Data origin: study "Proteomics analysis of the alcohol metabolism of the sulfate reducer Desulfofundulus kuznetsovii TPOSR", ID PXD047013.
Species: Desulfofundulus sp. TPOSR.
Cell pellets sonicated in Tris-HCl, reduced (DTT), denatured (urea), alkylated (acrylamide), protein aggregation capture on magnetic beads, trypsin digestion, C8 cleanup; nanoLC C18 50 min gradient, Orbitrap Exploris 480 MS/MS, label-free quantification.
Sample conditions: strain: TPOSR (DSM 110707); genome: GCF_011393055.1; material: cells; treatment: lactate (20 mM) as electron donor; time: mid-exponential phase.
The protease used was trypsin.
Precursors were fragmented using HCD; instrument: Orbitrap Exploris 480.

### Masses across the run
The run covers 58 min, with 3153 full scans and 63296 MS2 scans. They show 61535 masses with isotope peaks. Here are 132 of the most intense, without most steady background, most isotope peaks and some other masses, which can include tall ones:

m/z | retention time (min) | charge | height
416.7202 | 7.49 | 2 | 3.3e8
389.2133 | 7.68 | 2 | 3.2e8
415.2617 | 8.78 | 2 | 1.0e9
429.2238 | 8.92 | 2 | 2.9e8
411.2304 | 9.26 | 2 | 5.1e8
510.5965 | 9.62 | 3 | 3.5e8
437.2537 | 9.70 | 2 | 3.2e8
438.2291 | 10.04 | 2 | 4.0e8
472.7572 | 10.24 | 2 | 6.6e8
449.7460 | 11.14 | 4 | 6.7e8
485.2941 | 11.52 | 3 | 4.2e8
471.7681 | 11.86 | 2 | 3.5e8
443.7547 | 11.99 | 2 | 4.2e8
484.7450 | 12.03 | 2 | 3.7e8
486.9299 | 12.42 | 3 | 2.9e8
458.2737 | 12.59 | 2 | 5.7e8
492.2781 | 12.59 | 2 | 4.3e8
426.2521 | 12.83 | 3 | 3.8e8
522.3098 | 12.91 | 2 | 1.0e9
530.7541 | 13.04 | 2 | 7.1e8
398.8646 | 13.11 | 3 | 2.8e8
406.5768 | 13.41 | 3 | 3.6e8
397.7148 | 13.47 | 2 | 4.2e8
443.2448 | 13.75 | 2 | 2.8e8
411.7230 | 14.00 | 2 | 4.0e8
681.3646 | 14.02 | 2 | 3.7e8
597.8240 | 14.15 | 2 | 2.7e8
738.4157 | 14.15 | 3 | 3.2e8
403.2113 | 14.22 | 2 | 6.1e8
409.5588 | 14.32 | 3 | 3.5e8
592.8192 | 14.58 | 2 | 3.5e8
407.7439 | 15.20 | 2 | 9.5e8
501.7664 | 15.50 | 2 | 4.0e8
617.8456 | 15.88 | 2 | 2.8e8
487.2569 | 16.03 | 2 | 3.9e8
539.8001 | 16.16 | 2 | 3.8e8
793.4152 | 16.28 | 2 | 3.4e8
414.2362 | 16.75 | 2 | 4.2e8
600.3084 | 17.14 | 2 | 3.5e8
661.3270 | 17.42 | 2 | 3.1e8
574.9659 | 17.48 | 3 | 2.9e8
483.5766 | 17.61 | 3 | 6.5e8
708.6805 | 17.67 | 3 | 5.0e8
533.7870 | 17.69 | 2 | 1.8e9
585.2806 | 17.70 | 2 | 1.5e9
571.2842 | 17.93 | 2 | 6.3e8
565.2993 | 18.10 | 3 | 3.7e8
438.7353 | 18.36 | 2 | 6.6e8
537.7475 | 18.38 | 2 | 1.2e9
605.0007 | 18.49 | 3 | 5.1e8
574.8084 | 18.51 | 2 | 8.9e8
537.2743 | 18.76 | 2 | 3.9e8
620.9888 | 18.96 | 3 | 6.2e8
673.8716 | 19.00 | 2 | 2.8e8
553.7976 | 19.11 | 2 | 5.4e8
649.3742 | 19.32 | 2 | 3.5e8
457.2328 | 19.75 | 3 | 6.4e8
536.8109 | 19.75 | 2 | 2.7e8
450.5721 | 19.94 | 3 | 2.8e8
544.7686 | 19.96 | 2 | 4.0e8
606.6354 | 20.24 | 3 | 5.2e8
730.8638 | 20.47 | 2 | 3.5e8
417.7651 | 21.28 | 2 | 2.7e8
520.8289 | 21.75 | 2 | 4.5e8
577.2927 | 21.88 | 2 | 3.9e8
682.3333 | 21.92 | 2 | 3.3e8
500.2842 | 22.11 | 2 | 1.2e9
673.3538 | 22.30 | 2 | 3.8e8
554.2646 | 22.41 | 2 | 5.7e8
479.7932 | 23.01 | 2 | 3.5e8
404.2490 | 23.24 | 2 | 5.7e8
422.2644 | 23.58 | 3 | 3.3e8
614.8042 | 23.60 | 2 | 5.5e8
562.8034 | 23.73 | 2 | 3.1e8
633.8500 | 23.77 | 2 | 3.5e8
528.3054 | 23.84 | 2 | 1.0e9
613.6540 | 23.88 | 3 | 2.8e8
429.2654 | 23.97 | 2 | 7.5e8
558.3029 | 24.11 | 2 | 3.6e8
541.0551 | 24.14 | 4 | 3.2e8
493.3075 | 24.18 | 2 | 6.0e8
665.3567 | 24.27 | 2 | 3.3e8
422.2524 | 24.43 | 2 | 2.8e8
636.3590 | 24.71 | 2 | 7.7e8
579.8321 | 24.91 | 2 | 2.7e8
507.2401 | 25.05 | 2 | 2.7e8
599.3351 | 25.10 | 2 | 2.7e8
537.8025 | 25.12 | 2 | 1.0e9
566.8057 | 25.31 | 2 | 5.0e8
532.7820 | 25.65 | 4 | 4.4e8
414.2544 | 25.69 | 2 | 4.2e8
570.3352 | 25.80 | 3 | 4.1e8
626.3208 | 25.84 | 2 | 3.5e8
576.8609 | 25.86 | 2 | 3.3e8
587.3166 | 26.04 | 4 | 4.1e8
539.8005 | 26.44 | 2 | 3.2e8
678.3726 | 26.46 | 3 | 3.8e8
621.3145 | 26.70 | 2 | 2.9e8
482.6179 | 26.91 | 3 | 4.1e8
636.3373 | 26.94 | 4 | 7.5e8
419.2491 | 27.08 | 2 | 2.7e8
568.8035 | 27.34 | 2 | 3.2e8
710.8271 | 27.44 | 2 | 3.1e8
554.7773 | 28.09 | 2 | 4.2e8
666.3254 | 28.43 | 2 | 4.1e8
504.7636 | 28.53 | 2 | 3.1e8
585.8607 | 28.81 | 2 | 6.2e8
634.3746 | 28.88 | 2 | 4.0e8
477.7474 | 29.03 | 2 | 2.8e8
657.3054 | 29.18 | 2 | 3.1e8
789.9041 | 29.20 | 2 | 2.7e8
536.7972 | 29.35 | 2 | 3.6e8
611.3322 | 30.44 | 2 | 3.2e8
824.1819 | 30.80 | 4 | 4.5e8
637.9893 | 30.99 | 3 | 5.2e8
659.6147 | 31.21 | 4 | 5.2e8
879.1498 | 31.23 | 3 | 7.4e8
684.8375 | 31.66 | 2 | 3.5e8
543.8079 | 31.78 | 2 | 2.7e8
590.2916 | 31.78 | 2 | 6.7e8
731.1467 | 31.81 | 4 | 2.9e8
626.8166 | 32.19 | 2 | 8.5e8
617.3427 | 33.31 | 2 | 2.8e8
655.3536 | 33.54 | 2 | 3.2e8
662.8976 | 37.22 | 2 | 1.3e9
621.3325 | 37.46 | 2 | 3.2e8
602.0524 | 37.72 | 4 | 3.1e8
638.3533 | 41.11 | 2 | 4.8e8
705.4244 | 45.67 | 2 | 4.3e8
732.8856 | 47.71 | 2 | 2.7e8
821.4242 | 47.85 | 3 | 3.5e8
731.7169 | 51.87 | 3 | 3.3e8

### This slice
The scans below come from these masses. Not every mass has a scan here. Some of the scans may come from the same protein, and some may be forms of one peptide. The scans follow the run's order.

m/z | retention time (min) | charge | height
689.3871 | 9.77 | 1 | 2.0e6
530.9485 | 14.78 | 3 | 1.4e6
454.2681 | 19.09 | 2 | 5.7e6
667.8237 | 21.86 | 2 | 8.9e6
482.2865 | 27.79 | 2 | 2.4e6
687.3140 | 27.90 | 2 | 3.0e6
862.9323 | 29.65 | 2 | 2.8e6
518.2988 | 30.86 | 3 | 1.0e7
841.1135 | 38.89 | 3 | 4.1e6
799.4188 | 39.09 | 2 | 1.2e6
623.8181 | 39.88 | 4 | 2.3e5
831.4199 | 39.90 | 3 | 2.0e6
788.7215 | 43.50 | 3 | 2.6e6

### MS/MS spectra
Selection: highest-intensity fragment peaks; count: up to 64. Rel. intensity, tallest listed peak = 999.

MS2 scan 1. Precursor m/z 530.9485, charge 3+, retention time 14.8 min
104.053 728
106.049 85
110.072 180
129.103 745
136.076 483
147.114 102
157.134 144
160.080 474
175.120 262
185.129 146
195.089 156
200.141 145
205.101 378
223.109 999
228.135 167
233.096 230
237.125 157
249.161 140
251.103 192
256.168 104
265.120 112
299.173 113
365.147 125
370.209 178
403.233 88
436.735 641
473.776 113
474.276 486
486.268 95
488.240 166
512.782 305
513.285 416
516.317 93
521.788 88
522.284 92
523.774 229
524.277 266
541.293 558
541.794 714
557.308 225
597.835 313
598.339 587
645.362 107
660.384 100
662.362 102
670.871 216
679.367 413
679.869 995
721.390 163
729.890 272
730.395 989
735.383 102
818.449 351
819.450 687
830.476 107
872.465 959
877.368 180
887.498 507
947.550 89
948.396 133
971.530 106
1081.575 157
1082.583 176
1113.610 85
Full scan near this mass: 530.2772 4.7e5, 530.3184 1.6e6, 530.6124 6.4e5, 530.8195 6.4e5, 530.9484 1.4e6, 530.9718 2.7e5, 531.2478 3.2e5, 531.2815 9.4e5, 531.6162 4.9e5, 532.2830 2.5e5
Best hit: SYNLAAVPDDNRKK - 99%
Assigned peaks: y1 = 147.114 | y5 = 660.384 | y7 = 872.465 | y7^2 = 436.735 | y8 = 971.530 | y8^2 = 486.268 | y9^2 = 521.788 | y10 = 1113.610 | y10^2 = 557.308 | y12^2 = 670.871 | b2 = 251.103 | b3 = 365.147 | y1-18 = 129.103 | y9-18^2 = 512.782 | y12-17^2 = 662.362 | b2-18 = 233.096 | a2 = 223.109 | LAA internal = 256.168 | NLA internal = 299.173 | NLAA internal = 370.209 | imm Y = 136.076

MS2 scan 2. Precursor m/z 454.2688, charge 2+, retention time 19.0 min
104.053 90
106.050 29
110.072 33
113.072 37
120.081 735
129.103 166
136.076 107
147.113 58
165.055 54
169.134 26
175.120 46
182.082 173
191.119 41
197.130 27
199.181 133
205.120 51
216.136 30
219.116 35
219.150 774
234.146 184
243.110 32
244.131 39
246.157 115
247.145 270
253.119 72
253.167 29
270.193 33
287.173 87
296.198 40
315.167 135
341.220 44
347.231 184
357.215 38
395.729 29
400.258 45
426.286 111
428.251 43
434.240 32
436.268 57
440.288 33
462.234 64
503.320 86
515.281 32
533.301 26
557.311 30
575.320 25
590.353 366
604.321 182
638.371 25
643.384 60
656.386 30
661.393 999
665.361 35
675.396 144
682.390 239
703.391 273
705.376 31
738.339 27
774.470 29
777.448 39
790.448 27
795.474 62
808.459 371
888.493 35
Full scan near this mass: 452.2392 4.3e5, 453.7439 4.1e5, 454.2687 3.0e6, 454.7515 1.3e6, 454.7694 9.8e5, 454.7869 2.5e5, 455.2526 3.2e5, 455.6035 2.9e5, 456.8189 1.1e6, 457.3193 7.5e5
Best hit: VFASGVISK - 99%
Assigned peaks: y1 = 147.113 | y2 = 234.146 | y3 = 347.231 | y5 = 503.320 | y6 = 590.353 | y7 = 661.393 | y8 = 808.459 | b2 = 247.145 | b5 = 462.234 | y1-18 = 129.103 | y2-18 = 216.136 | y7-18 = 643.384 | y8-18 = 790.448 | y8-18^2 = 395.729 | a2 = 219.150 | a5 = 434.240 | SGV internal = 244.131 | ASGV internal = 315.167 | SGVI internal = 357.215 | imm F = 120.081

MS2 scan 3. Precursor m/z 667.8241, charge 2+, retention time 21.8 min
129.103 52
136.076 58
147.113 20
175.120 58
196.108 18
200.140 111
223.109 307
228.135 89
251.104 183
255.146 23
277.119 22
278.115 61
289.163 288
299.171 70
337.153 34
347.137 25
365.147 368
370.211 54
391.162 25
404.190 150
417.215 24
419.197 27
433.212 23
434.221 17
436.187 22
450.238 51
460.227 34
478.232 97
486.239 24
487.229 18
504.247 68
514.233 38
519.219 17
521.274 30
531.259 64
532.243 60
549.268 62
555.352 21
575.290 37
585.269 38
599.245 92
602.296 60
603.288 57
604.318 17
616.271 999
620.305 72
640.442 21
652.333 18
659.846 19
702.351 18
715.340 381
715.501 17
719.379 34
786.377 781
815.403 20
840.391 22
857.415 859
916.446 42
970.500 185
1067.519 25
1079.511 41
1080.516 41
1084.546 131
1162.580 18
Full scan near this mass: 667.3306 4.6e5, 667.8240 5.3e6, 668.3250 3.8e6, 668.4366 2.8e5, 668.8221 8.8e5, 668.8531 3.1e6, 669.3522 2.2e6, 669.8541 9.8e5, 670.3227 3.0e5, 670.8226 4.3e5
Compared with scan 1, this peptide measures about 256.19 Da lighter. Shared peaks include scan 1's b2 and b3. Shifted by that mass: that scan's y5 to 404.190 (y3 here), y7 to 616.271 (y5 here), y8 to 715.340 (y6 here), y10 to 857.415 (y8 here).
Best hit: SYNLAAVPDDNR - 99%
Assigned peaks: y1 = 175.120 | y2 = 289.163 | y3 = 404.190 | y4 = 519.219 | y5 = 616.271 | y6 = 715.340 | y7 = 786.377 | y8 = 857.415 | y9 = 970.500 | y10 = 1084.546 | b2 = 251.104 | b3 = 365.147 | b4 = 478.232 | b5 = 549.268 | b6 = 620.305 | b7 = 719.379 | y5-17 = 599.245 | y8-17 = 840.391 | y10-17 = 1067.519 | b3-18 = 347.137 | b5-18 = 531.259 | b5-17 = 532.243 | b6-18 = 602.296 | b7-17 = 702.351 | a2 = 223.109 | a3 = 337.153 | a4 = 450.238 | a5 = 521.274 | NL-28 internal = 200.140 | NL internal = 228.135 | YN internal = 278.115 | NLA internal = 299.171 | NLAA internal = 370.211 | imm Y = 136.076

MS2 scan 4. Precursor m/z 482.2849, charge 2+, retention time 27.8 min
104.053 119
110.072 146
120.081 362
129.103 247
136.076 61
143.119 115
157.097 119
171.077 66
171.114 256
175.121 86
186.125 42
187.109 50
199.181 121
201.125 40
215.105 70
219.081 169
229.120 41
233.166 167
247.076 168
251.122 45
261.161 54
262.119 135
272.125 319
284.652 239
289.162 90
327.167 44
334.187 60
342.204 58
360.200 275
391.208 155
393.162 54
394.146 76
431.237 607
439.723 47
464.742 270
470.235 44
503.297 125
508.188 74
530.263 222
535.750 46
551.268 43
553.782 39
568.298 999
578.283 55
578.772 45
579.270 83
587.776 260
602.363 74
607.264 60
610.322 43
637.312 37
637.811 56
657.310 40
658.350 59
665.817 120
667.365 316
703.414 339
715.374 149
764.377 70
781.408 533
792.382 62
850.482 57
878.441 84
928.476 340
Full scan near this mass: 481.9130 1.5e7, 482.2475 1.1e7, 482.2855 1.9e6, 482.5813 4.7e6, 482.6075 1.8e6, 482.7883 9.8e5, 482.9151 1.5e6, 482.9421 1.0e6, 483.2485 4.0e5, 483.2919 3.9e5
Best hit: LFTVLNTR - 90%
Assigned peaks: y1 = 175.121 | y4 = 503.297 | y5 = 602.363 | y6 = 703.414 | y7 = 850.482 | b2 = 261.161 | a2 = 233.166 | imm F = 120.081

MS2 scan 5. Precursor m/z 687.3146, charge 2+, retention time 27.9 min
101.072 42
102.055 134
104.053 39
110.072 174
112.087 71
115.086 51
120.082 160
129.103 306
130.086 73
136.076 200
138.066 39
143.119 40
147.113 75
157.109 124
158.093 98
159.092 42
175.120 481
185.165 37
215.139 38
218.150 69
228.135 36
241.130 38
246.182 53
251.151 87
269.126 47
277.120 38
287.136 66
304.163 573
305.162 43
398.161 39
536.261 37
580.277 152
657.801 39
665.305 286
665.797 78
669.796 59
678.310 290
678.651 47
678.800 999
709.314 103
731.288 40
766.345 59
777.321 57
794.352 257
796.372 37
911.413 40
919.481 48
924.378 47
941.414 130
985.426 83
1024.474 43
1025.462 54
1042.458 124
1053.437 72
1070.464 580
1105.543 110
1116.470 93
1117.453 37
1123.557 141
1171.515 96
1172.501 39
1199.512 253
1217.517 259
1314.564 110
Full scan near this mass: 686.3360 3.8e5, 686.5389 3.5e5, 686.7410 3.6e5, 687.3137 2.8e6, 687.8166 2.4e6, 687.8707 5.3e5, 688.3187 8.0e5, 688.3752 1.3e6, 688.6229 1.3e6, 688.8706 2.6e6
Best hit: RTMFEEFEER - 99%
Assigned peaks: y1 = 175.120 | y2 = 304.163 | y4 = 580.277 | y5 = 709.314 | y7 = 985.426 | y8 = 1116.470 | y9 = 1217.517 | b4 = 536.261 | b5 = 665.305 | b6 = 794.352 | b7 = 941.414 | b8 = 1070.464 | b9 = 1199.512 | y1-18 = 157.109 | y1-17 = 158.093 | y2-17 = 287.136 | b2-17 = 241.130 | b6-17 = 777.321 | b7-17 = 924.378 | b8-17 = 1053.437 | a9 = 1171.515 | prec-18^2 = 678.310 | prec-17^2 = 678.800 | FE internal = 277.120 | imm E = 102.055 | imm M = 104.053 | imm R-17 = 112.087 | imm F = 120.082

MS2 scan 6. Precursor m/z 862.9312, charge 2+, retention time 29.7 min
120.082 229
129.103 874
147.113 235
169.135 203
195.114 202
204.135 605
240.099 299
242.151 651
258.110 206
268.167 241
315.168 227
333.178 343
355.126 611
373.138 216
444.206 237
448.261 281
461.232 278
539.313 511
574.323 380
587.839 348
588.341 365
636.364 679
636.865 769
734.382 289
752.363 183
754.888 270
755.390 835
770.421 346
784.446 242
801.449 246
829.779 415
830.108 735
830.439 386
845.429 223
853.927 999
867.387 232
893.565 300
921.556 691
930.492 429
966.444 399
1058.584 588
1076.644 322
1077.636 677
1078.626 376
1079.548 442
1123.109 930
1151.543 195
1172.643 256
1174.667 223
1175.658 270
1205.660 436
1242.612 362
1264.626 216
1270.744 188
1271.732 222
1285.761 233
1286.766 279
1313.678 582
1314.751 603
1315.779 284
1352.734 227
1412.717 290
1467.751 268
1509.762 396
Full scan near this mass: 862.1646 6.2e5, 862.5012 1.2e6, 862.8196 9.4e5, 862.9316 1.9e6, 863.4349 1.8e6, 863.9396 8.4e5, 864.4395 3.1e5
Best hit: EQDFFKENILQEGK - 99%
Assigned peaks: y1 = 147.113 | y2 = 204.135 | y3 = 333.178 | y4 = 461.232 | y5 = 574.323 | y7 = 801.449 | y8 = 930.492 | y9 = 1058.584 | y10 = 1205.660 | y11 = 1352.734 | y12 = 1467.751 | y12^2 = 734.382 | b2 = 258.110 | b3 = 373.138 | b9 = 1151.543 | b10 = 1264.626 | y1-18 = 129.103 | y3-18 = 315.168 | y4-17 = 444.206 | b2-18 = 240.099 | b3-18 = 355.126 | b12-18^2 = 752.363 | prec-18^2 = 853.927 | imm F = 120.082

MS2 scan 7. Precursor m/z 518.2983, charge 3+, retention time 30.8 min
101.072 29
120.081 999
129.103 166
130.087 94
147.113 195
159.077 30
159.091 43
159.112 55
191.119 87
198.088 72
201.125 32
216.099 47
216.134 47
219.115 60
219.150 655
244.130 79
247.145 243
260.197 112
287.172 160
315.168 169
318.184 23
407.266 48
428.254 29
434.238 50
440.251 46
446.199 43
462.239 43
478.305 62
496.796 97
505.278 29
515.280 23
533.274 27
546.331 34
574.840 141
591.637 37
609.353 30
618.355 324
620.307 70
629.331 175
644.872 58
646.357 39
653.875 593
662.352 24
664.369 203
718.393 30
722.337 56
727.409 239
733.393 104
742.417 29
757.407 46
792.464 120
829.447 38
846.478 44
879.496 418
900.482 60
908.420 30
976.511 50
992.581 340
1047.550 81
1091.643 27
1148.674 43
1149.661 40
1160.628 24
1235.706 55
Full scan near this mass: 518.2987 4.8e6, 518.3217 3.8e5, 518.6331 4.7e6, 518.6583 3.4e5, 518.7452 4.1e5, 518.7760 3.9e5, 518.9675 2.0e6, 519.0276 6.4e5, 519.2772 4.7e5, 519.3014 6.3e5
Relative to scan 2, this peptide measures about 645.35 Da heavier. Shared peaks include scan 2's b2, b5 and y1. Moved by the same mass: scan 2's y2 to 879.496 (y8 here), y3 to 992.581 (y9 here), y5 to 1148.674 (y11 here), y6 to 1235.706 (y12 here).
Best hit: VFASGVISKGEAFIK - 99%
Assigned peaks: y1 = 147.113 | y2 = 260.197 | y3 = 407.266 | y4 = 478.305 | y6 = 664.369 | y7 = 792.464 | y8 = 879.496 | y8^2 = 440.251 | y9 = 992.581 | y9^2 = 496.796 | y10 = 1091.643 | y10^2 = 546.331 | y11 = 1148.674 | y11^2 = 574.840 | y12 = 1235.706 | y12^2 = 618.355 | y13^2 = 653.875 | y14^2 = 727.409 | b2 = 247.145 | b3 = 318.184 | b5 = 462.239 | y1-18 = 129.103 | y1-17 = 130.087 | y6-18 = 646.357 | y12-18^2 = 609.353 | y13-18^2 = 644.872 | a2 = 219.150 | a5 = 434.238 | AS internal = 159.077 | FA-28 internal = 191.119 | ASG-18 internal = 198.088 | IS internal = 201.125 | ASG internal = 216.099 | SK internal = 216.134 | FA internal = 219.115 | SGV internal = 244.130 | KGE internal = 315.168 | imm F = 120.081

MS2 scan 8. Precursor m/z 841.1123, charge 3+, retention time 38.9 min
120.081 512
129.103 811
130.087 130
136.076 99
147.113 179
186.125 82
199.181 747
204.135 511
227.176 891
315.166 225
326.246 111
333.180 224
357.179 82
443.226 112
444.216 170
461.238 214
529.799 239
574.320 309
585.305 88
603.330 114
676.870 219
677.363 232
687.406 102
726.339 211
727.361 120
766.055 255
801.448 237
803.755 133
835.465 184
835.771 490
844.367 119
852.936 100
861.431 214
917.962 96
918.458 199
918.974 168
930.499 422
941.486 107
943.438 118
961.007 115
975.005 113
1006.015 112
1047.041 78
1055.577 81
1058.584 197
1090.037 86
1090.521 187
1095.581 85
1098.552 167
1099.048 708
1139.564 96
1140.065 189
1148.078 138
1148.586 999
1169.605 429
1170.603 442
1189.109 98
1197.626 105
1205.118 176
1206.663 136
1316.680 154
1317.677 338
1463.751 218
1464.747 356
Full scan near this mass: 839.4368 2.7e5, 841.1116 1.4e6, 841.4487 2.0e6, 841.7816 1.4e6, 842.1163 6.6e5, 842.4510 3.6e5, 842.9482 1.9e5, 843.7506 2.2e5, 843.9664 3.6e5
Against scan 6, this peptide measures about 796.47 Da heavier. The peaks in common include scan 6's y1, y2, y3, y4, y5, y7, y8 and y9. Shifted by that mass: scan 6's b3 to 1169.605 (b9 here).
Best hit: LLVWEREQDFFKENILQEGK - 99%
Assigned peaks: y1 = 147.113 | y2 = 204.135 | y3 = 333.180 | y4 = 461.238 | y5 = 574.320 | y6 = 687.406 | y7 = 801.448 | y8 = 930.499 | y9 = 1058.584 | y9^2 = 529.799 | y10^2 = 603.330 | y11^2 = 676.870 | y17^2 = 1098.552 | y18^2 = 1148.078 | b2 = 227.176 | b3 = 326.246 | b9 = 1169.605 | b9^2 = 585.305 | b10 = 1316.680 | b11 = 1463.751 | b14^2 = 917.962 | y1-18 = 129.103 | y1-17 = 130.087 | y2-18 = 186.125 | y3-18 = 315.166 | y4-18 = 443.226 | y4-17 = 444.216 | y17-17^2 = 1090.037 | y18-17^2 = 1139.564 | a2 = 199.181 | ENI internal = 357.179 | imm F = 120.081 | b14^2+i = 918.458 | y18-17^2+i = 1140.065 | b9+i = 1170.603 | b11+i = 1464.747

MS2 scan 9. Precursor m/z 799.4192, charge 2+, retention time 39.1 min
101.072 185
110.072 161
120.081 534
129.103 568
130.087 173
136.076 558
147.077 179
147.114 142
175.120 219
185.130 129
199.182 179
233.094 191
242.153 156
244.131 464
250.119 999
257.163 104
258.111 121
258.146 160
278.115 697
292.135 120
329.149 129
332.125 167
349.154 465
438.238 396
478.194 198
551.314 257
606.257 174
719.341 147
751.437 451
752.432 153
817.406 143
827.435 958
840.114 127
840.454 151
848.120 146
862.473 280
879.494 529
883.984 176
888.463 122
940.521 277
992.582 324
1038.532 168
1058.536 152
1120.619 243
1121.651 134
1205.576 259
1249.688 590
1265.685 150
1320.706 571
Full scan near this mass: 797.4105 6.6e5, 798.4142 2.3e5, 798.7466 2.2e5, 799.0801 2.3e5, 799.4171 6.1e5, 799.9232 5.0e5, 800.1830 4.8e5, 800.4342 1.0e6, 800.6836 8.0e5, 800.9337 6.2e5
Best hit: NYAEQIQSLLYQK - 99%
Assigned peaks: y1 = 147.114 | y3 = 438.238 | y4 = 551.314 | y6 = 751.437 | y7 = 879.494 | y8 = 992.582 | y10 = 1249.688 | y11 = 1320.706 | b2 = 278.115 | b3 = 349.154 | b4 = 478.194 | b5 = 606.257 | b6 = 719.341 | y1-18 = 129.103 | y1-17 = 130.087 | y2-18 = 257.163 | y2-17 = 258.146 | y7-17 = 862.473 | b3-17 = 332.125 | a2 = 250.119 | QI internal = 242.153 | EQ internal = 258.111 | AEQ internal = 329.149 | imm Q = 101.072 | imm Y = 136.076

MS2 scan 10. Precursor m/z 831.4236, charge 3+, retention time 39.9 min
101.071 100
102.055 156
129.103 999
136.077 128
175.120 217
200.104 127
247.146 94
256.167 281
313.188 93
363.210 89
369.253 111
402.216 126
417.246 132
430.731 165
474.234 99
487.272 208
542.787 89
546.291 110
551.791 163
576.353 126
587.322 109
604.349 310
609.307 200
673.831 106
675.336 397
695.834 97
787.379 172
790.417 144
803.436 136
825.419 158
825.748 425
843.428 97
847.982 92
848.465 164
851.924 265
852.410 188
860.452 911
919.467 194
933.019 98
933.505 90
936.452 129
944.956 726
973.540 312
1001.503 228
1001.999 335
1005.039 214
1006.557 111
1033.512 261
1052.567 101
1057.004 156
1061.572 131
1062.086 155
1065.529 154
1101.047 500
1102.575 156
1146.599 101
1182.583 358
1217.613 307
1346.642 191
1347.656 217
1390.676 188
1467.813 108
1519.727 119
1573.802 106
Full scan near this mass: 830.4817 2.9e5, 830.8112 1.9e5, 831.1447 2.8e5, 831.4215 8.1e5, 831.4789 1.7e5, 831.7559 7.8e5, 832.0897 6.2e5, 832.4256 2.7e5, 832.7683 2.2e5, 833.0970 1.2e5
Best hit: KYAQIWENIEDELGKEELER - 90%
Assigned peaks: y1 = 175.120 | y3 = 417.246 | y4 = 546.291 | y5 = 675.336 | y6 = 803.436 | y6^2 = 402.216 | y7 = 860.452 | y7^2 = 430.731 | y8 = 973.540 | y8^2 = 487.272 | y9 = 1102.575 | y9^2 = 551.791 | y10 = 1217.613 | y10^2 = 609.307 | y11 = 1346.642 | y11^2 = 673.831 | y13 = 1573.802 | y13^2 = 787.379 | y14^2 = 851.924 | y15^2 = 944.956 | y16^2 = 1001.503 | y17^2 = 1065.529 | y18^2 = 1101.047 | y19^2 = 1182.583 | b3 = 363.210 | b5 = 604.349 | b6 = 790.417 | b7 = 919.467 | b8 = 1033.512 | b9 = 1146.599 | b11 = 1390.676 | b11^2 = 695.834 | b12 = 1519.727 | y7-17 = 843.428 | y9-18^2 = 542.787 | y15-17^2 = 936.452 | y17-17^2 = 1057.004 | b4-17 = 474.234 | b5-17 = 587.322 | a5 = 576.353 | prec-18^3 = 825.419 | prec-17^3 = 825.748 | AQ internal = 200.104 | AQI internal = 313.188 | imm Q = 101.071 | imm E = 102.055 | imm Y = 136.077 | y16^2+i = 1001.999 | y11+i = 1347.656

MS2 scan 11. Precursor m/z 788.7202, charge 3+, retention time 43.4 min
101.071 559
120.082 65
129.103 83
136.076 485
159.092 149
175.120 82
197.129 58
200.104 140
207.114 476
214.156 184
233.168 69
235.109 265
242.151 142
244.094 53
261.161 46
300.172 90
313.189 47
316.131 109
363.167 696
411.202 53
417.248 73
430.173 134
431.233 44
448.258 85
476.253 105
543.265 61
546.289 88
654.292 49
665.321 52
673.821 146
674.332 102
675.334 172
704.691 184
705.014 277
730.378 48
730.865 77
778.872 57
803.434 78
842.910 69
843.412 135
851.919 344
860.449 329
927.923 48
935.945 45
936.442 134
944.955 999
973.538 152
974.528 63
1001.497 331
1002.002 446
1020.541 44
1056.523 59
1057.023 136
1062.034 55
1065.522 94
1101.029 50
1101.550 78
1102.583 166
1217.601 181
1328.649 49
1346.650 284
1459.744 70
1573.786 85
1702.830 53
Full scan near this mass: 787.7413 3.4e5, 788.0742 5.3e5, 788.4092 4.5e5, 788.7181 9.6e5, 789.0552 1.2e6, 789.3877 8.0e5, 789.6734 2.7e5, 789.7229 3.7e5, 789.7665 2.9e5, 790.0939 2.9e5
Relative to scan 10, the neutral mass is about 128.11 Da lighter. Recurring here: scan 10's y11, y11^2, y13, y14^2, y15^2, y16^2, y17^2 and y18^2.
Best hit: YAQIWENIEDELGKEELER - 99%
Assigned peaks: y1 = 175.120 | y3 = 417.248 | y4 = 546.289 | y5 = 675.334 | y6 = 803.434 | y7 = 860.449 | y8 = 973.538 | y9 = 1102.583 | y10 = 1217.601 | y11 = 1346.650 | y11^2 = 673.821 | y12 = 1459.744 | y12^2 = 730.378 | y13 = 1573.786 | y14 = 1702.830 | y14^2 = 851.919 | y15^2 = 944.955 | y16^2 = 1001.497 | y17^2 = 1065.522 | y18^2 = 1101.029 | b2 = 235.109 | b3 = 363.167 | b4 = 476.253 | y7-17 = 843.412 | y11-18 = 1328.649 | y11-17^2 = 665.321 | y13-17^2 = 778.872 | y14-18^2 = 842.910 | y15-18^2 = 935.945 | y15-17^2 = 936.442 | y17-18^2 = 1056.523 | y17-17^2 = 1057.023 | a2 = 207.114 | a4 = 448.258 | AQ internal = 200.104 | QI-28 internal = 214.156 | QI internal = 242.151 | EN internal = 244.094 | IW internal = 300.172 | AQI internal = 313.189 | WE internal = 316.131 | WEN internal = 430.173 | imm Q = 101.071 | imm Y = 136.076 | imm W = 159.092 | y16^2+i = 1002.002

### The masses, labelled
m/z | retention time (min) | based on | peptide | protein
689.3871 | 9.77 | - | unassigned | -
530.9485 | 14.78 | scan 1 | SYNLAAVPDDNRKK | DUF262 domain-containing protein (A0A1M6BD35)
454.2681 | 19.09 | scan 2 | VFASGVISK | DUF262 domain-containing protein (A0A1M6BD35)
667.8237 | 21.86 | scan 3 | SYNLAAVPDDNR | DUF262 domain-containing protein (A0A1M6BD35)
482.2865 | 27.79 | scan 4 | LFTVLNTR | DUF262 domain-containing protein (A0A1M6BD35)
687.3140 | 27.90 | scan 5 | RTMFEEFEER | DUF262 domain-containing protein (A0A1M6BD35)
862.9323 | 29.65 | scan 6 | EQDFFKENILQEGK | DUF262 domain-containing protein (A0A1M6BD35)
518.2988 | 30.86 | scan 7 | VFASGVISKGEAFIK | DUF262 domain-containing protein (A0A1M6BD35)
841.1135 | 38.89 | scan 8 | LLVWEREQDFFKENILQEGK | DUF262 domain-containing protein (A0A1M6BD35)
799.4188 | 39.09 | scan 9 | NYAEQIQSLLYQK | DUF262 domain-containing protein (A0A1M6BD35)
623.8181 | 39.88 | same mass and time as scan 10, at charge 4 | KYAQIWENIEDELGKEELER | DUF262 domain-containing protein (A0A1M6BD35)
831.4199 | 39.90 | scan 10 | KYAQIWENIEDELGKEELER | DUF262 domain-containing protein (A0A1M6BD35)
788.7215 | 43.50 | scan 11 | YAQIWENIEDELGKEELER | DUF262 domain-containing protein (A0A1M6BD35)

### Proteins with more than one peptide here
- Scans 1, 2, 3, 4, 5, 6, 7, 8, 9, 10 and 11: 11 peptides of DUF262 domain-containing protein (SAMN02745219_00395, A0A1M6BD35, Desulfofundulus thermosubterraneus). These scans cover residues 104-116, 129-148, 215-222, 234-266 and 282-306 of its 564 residues.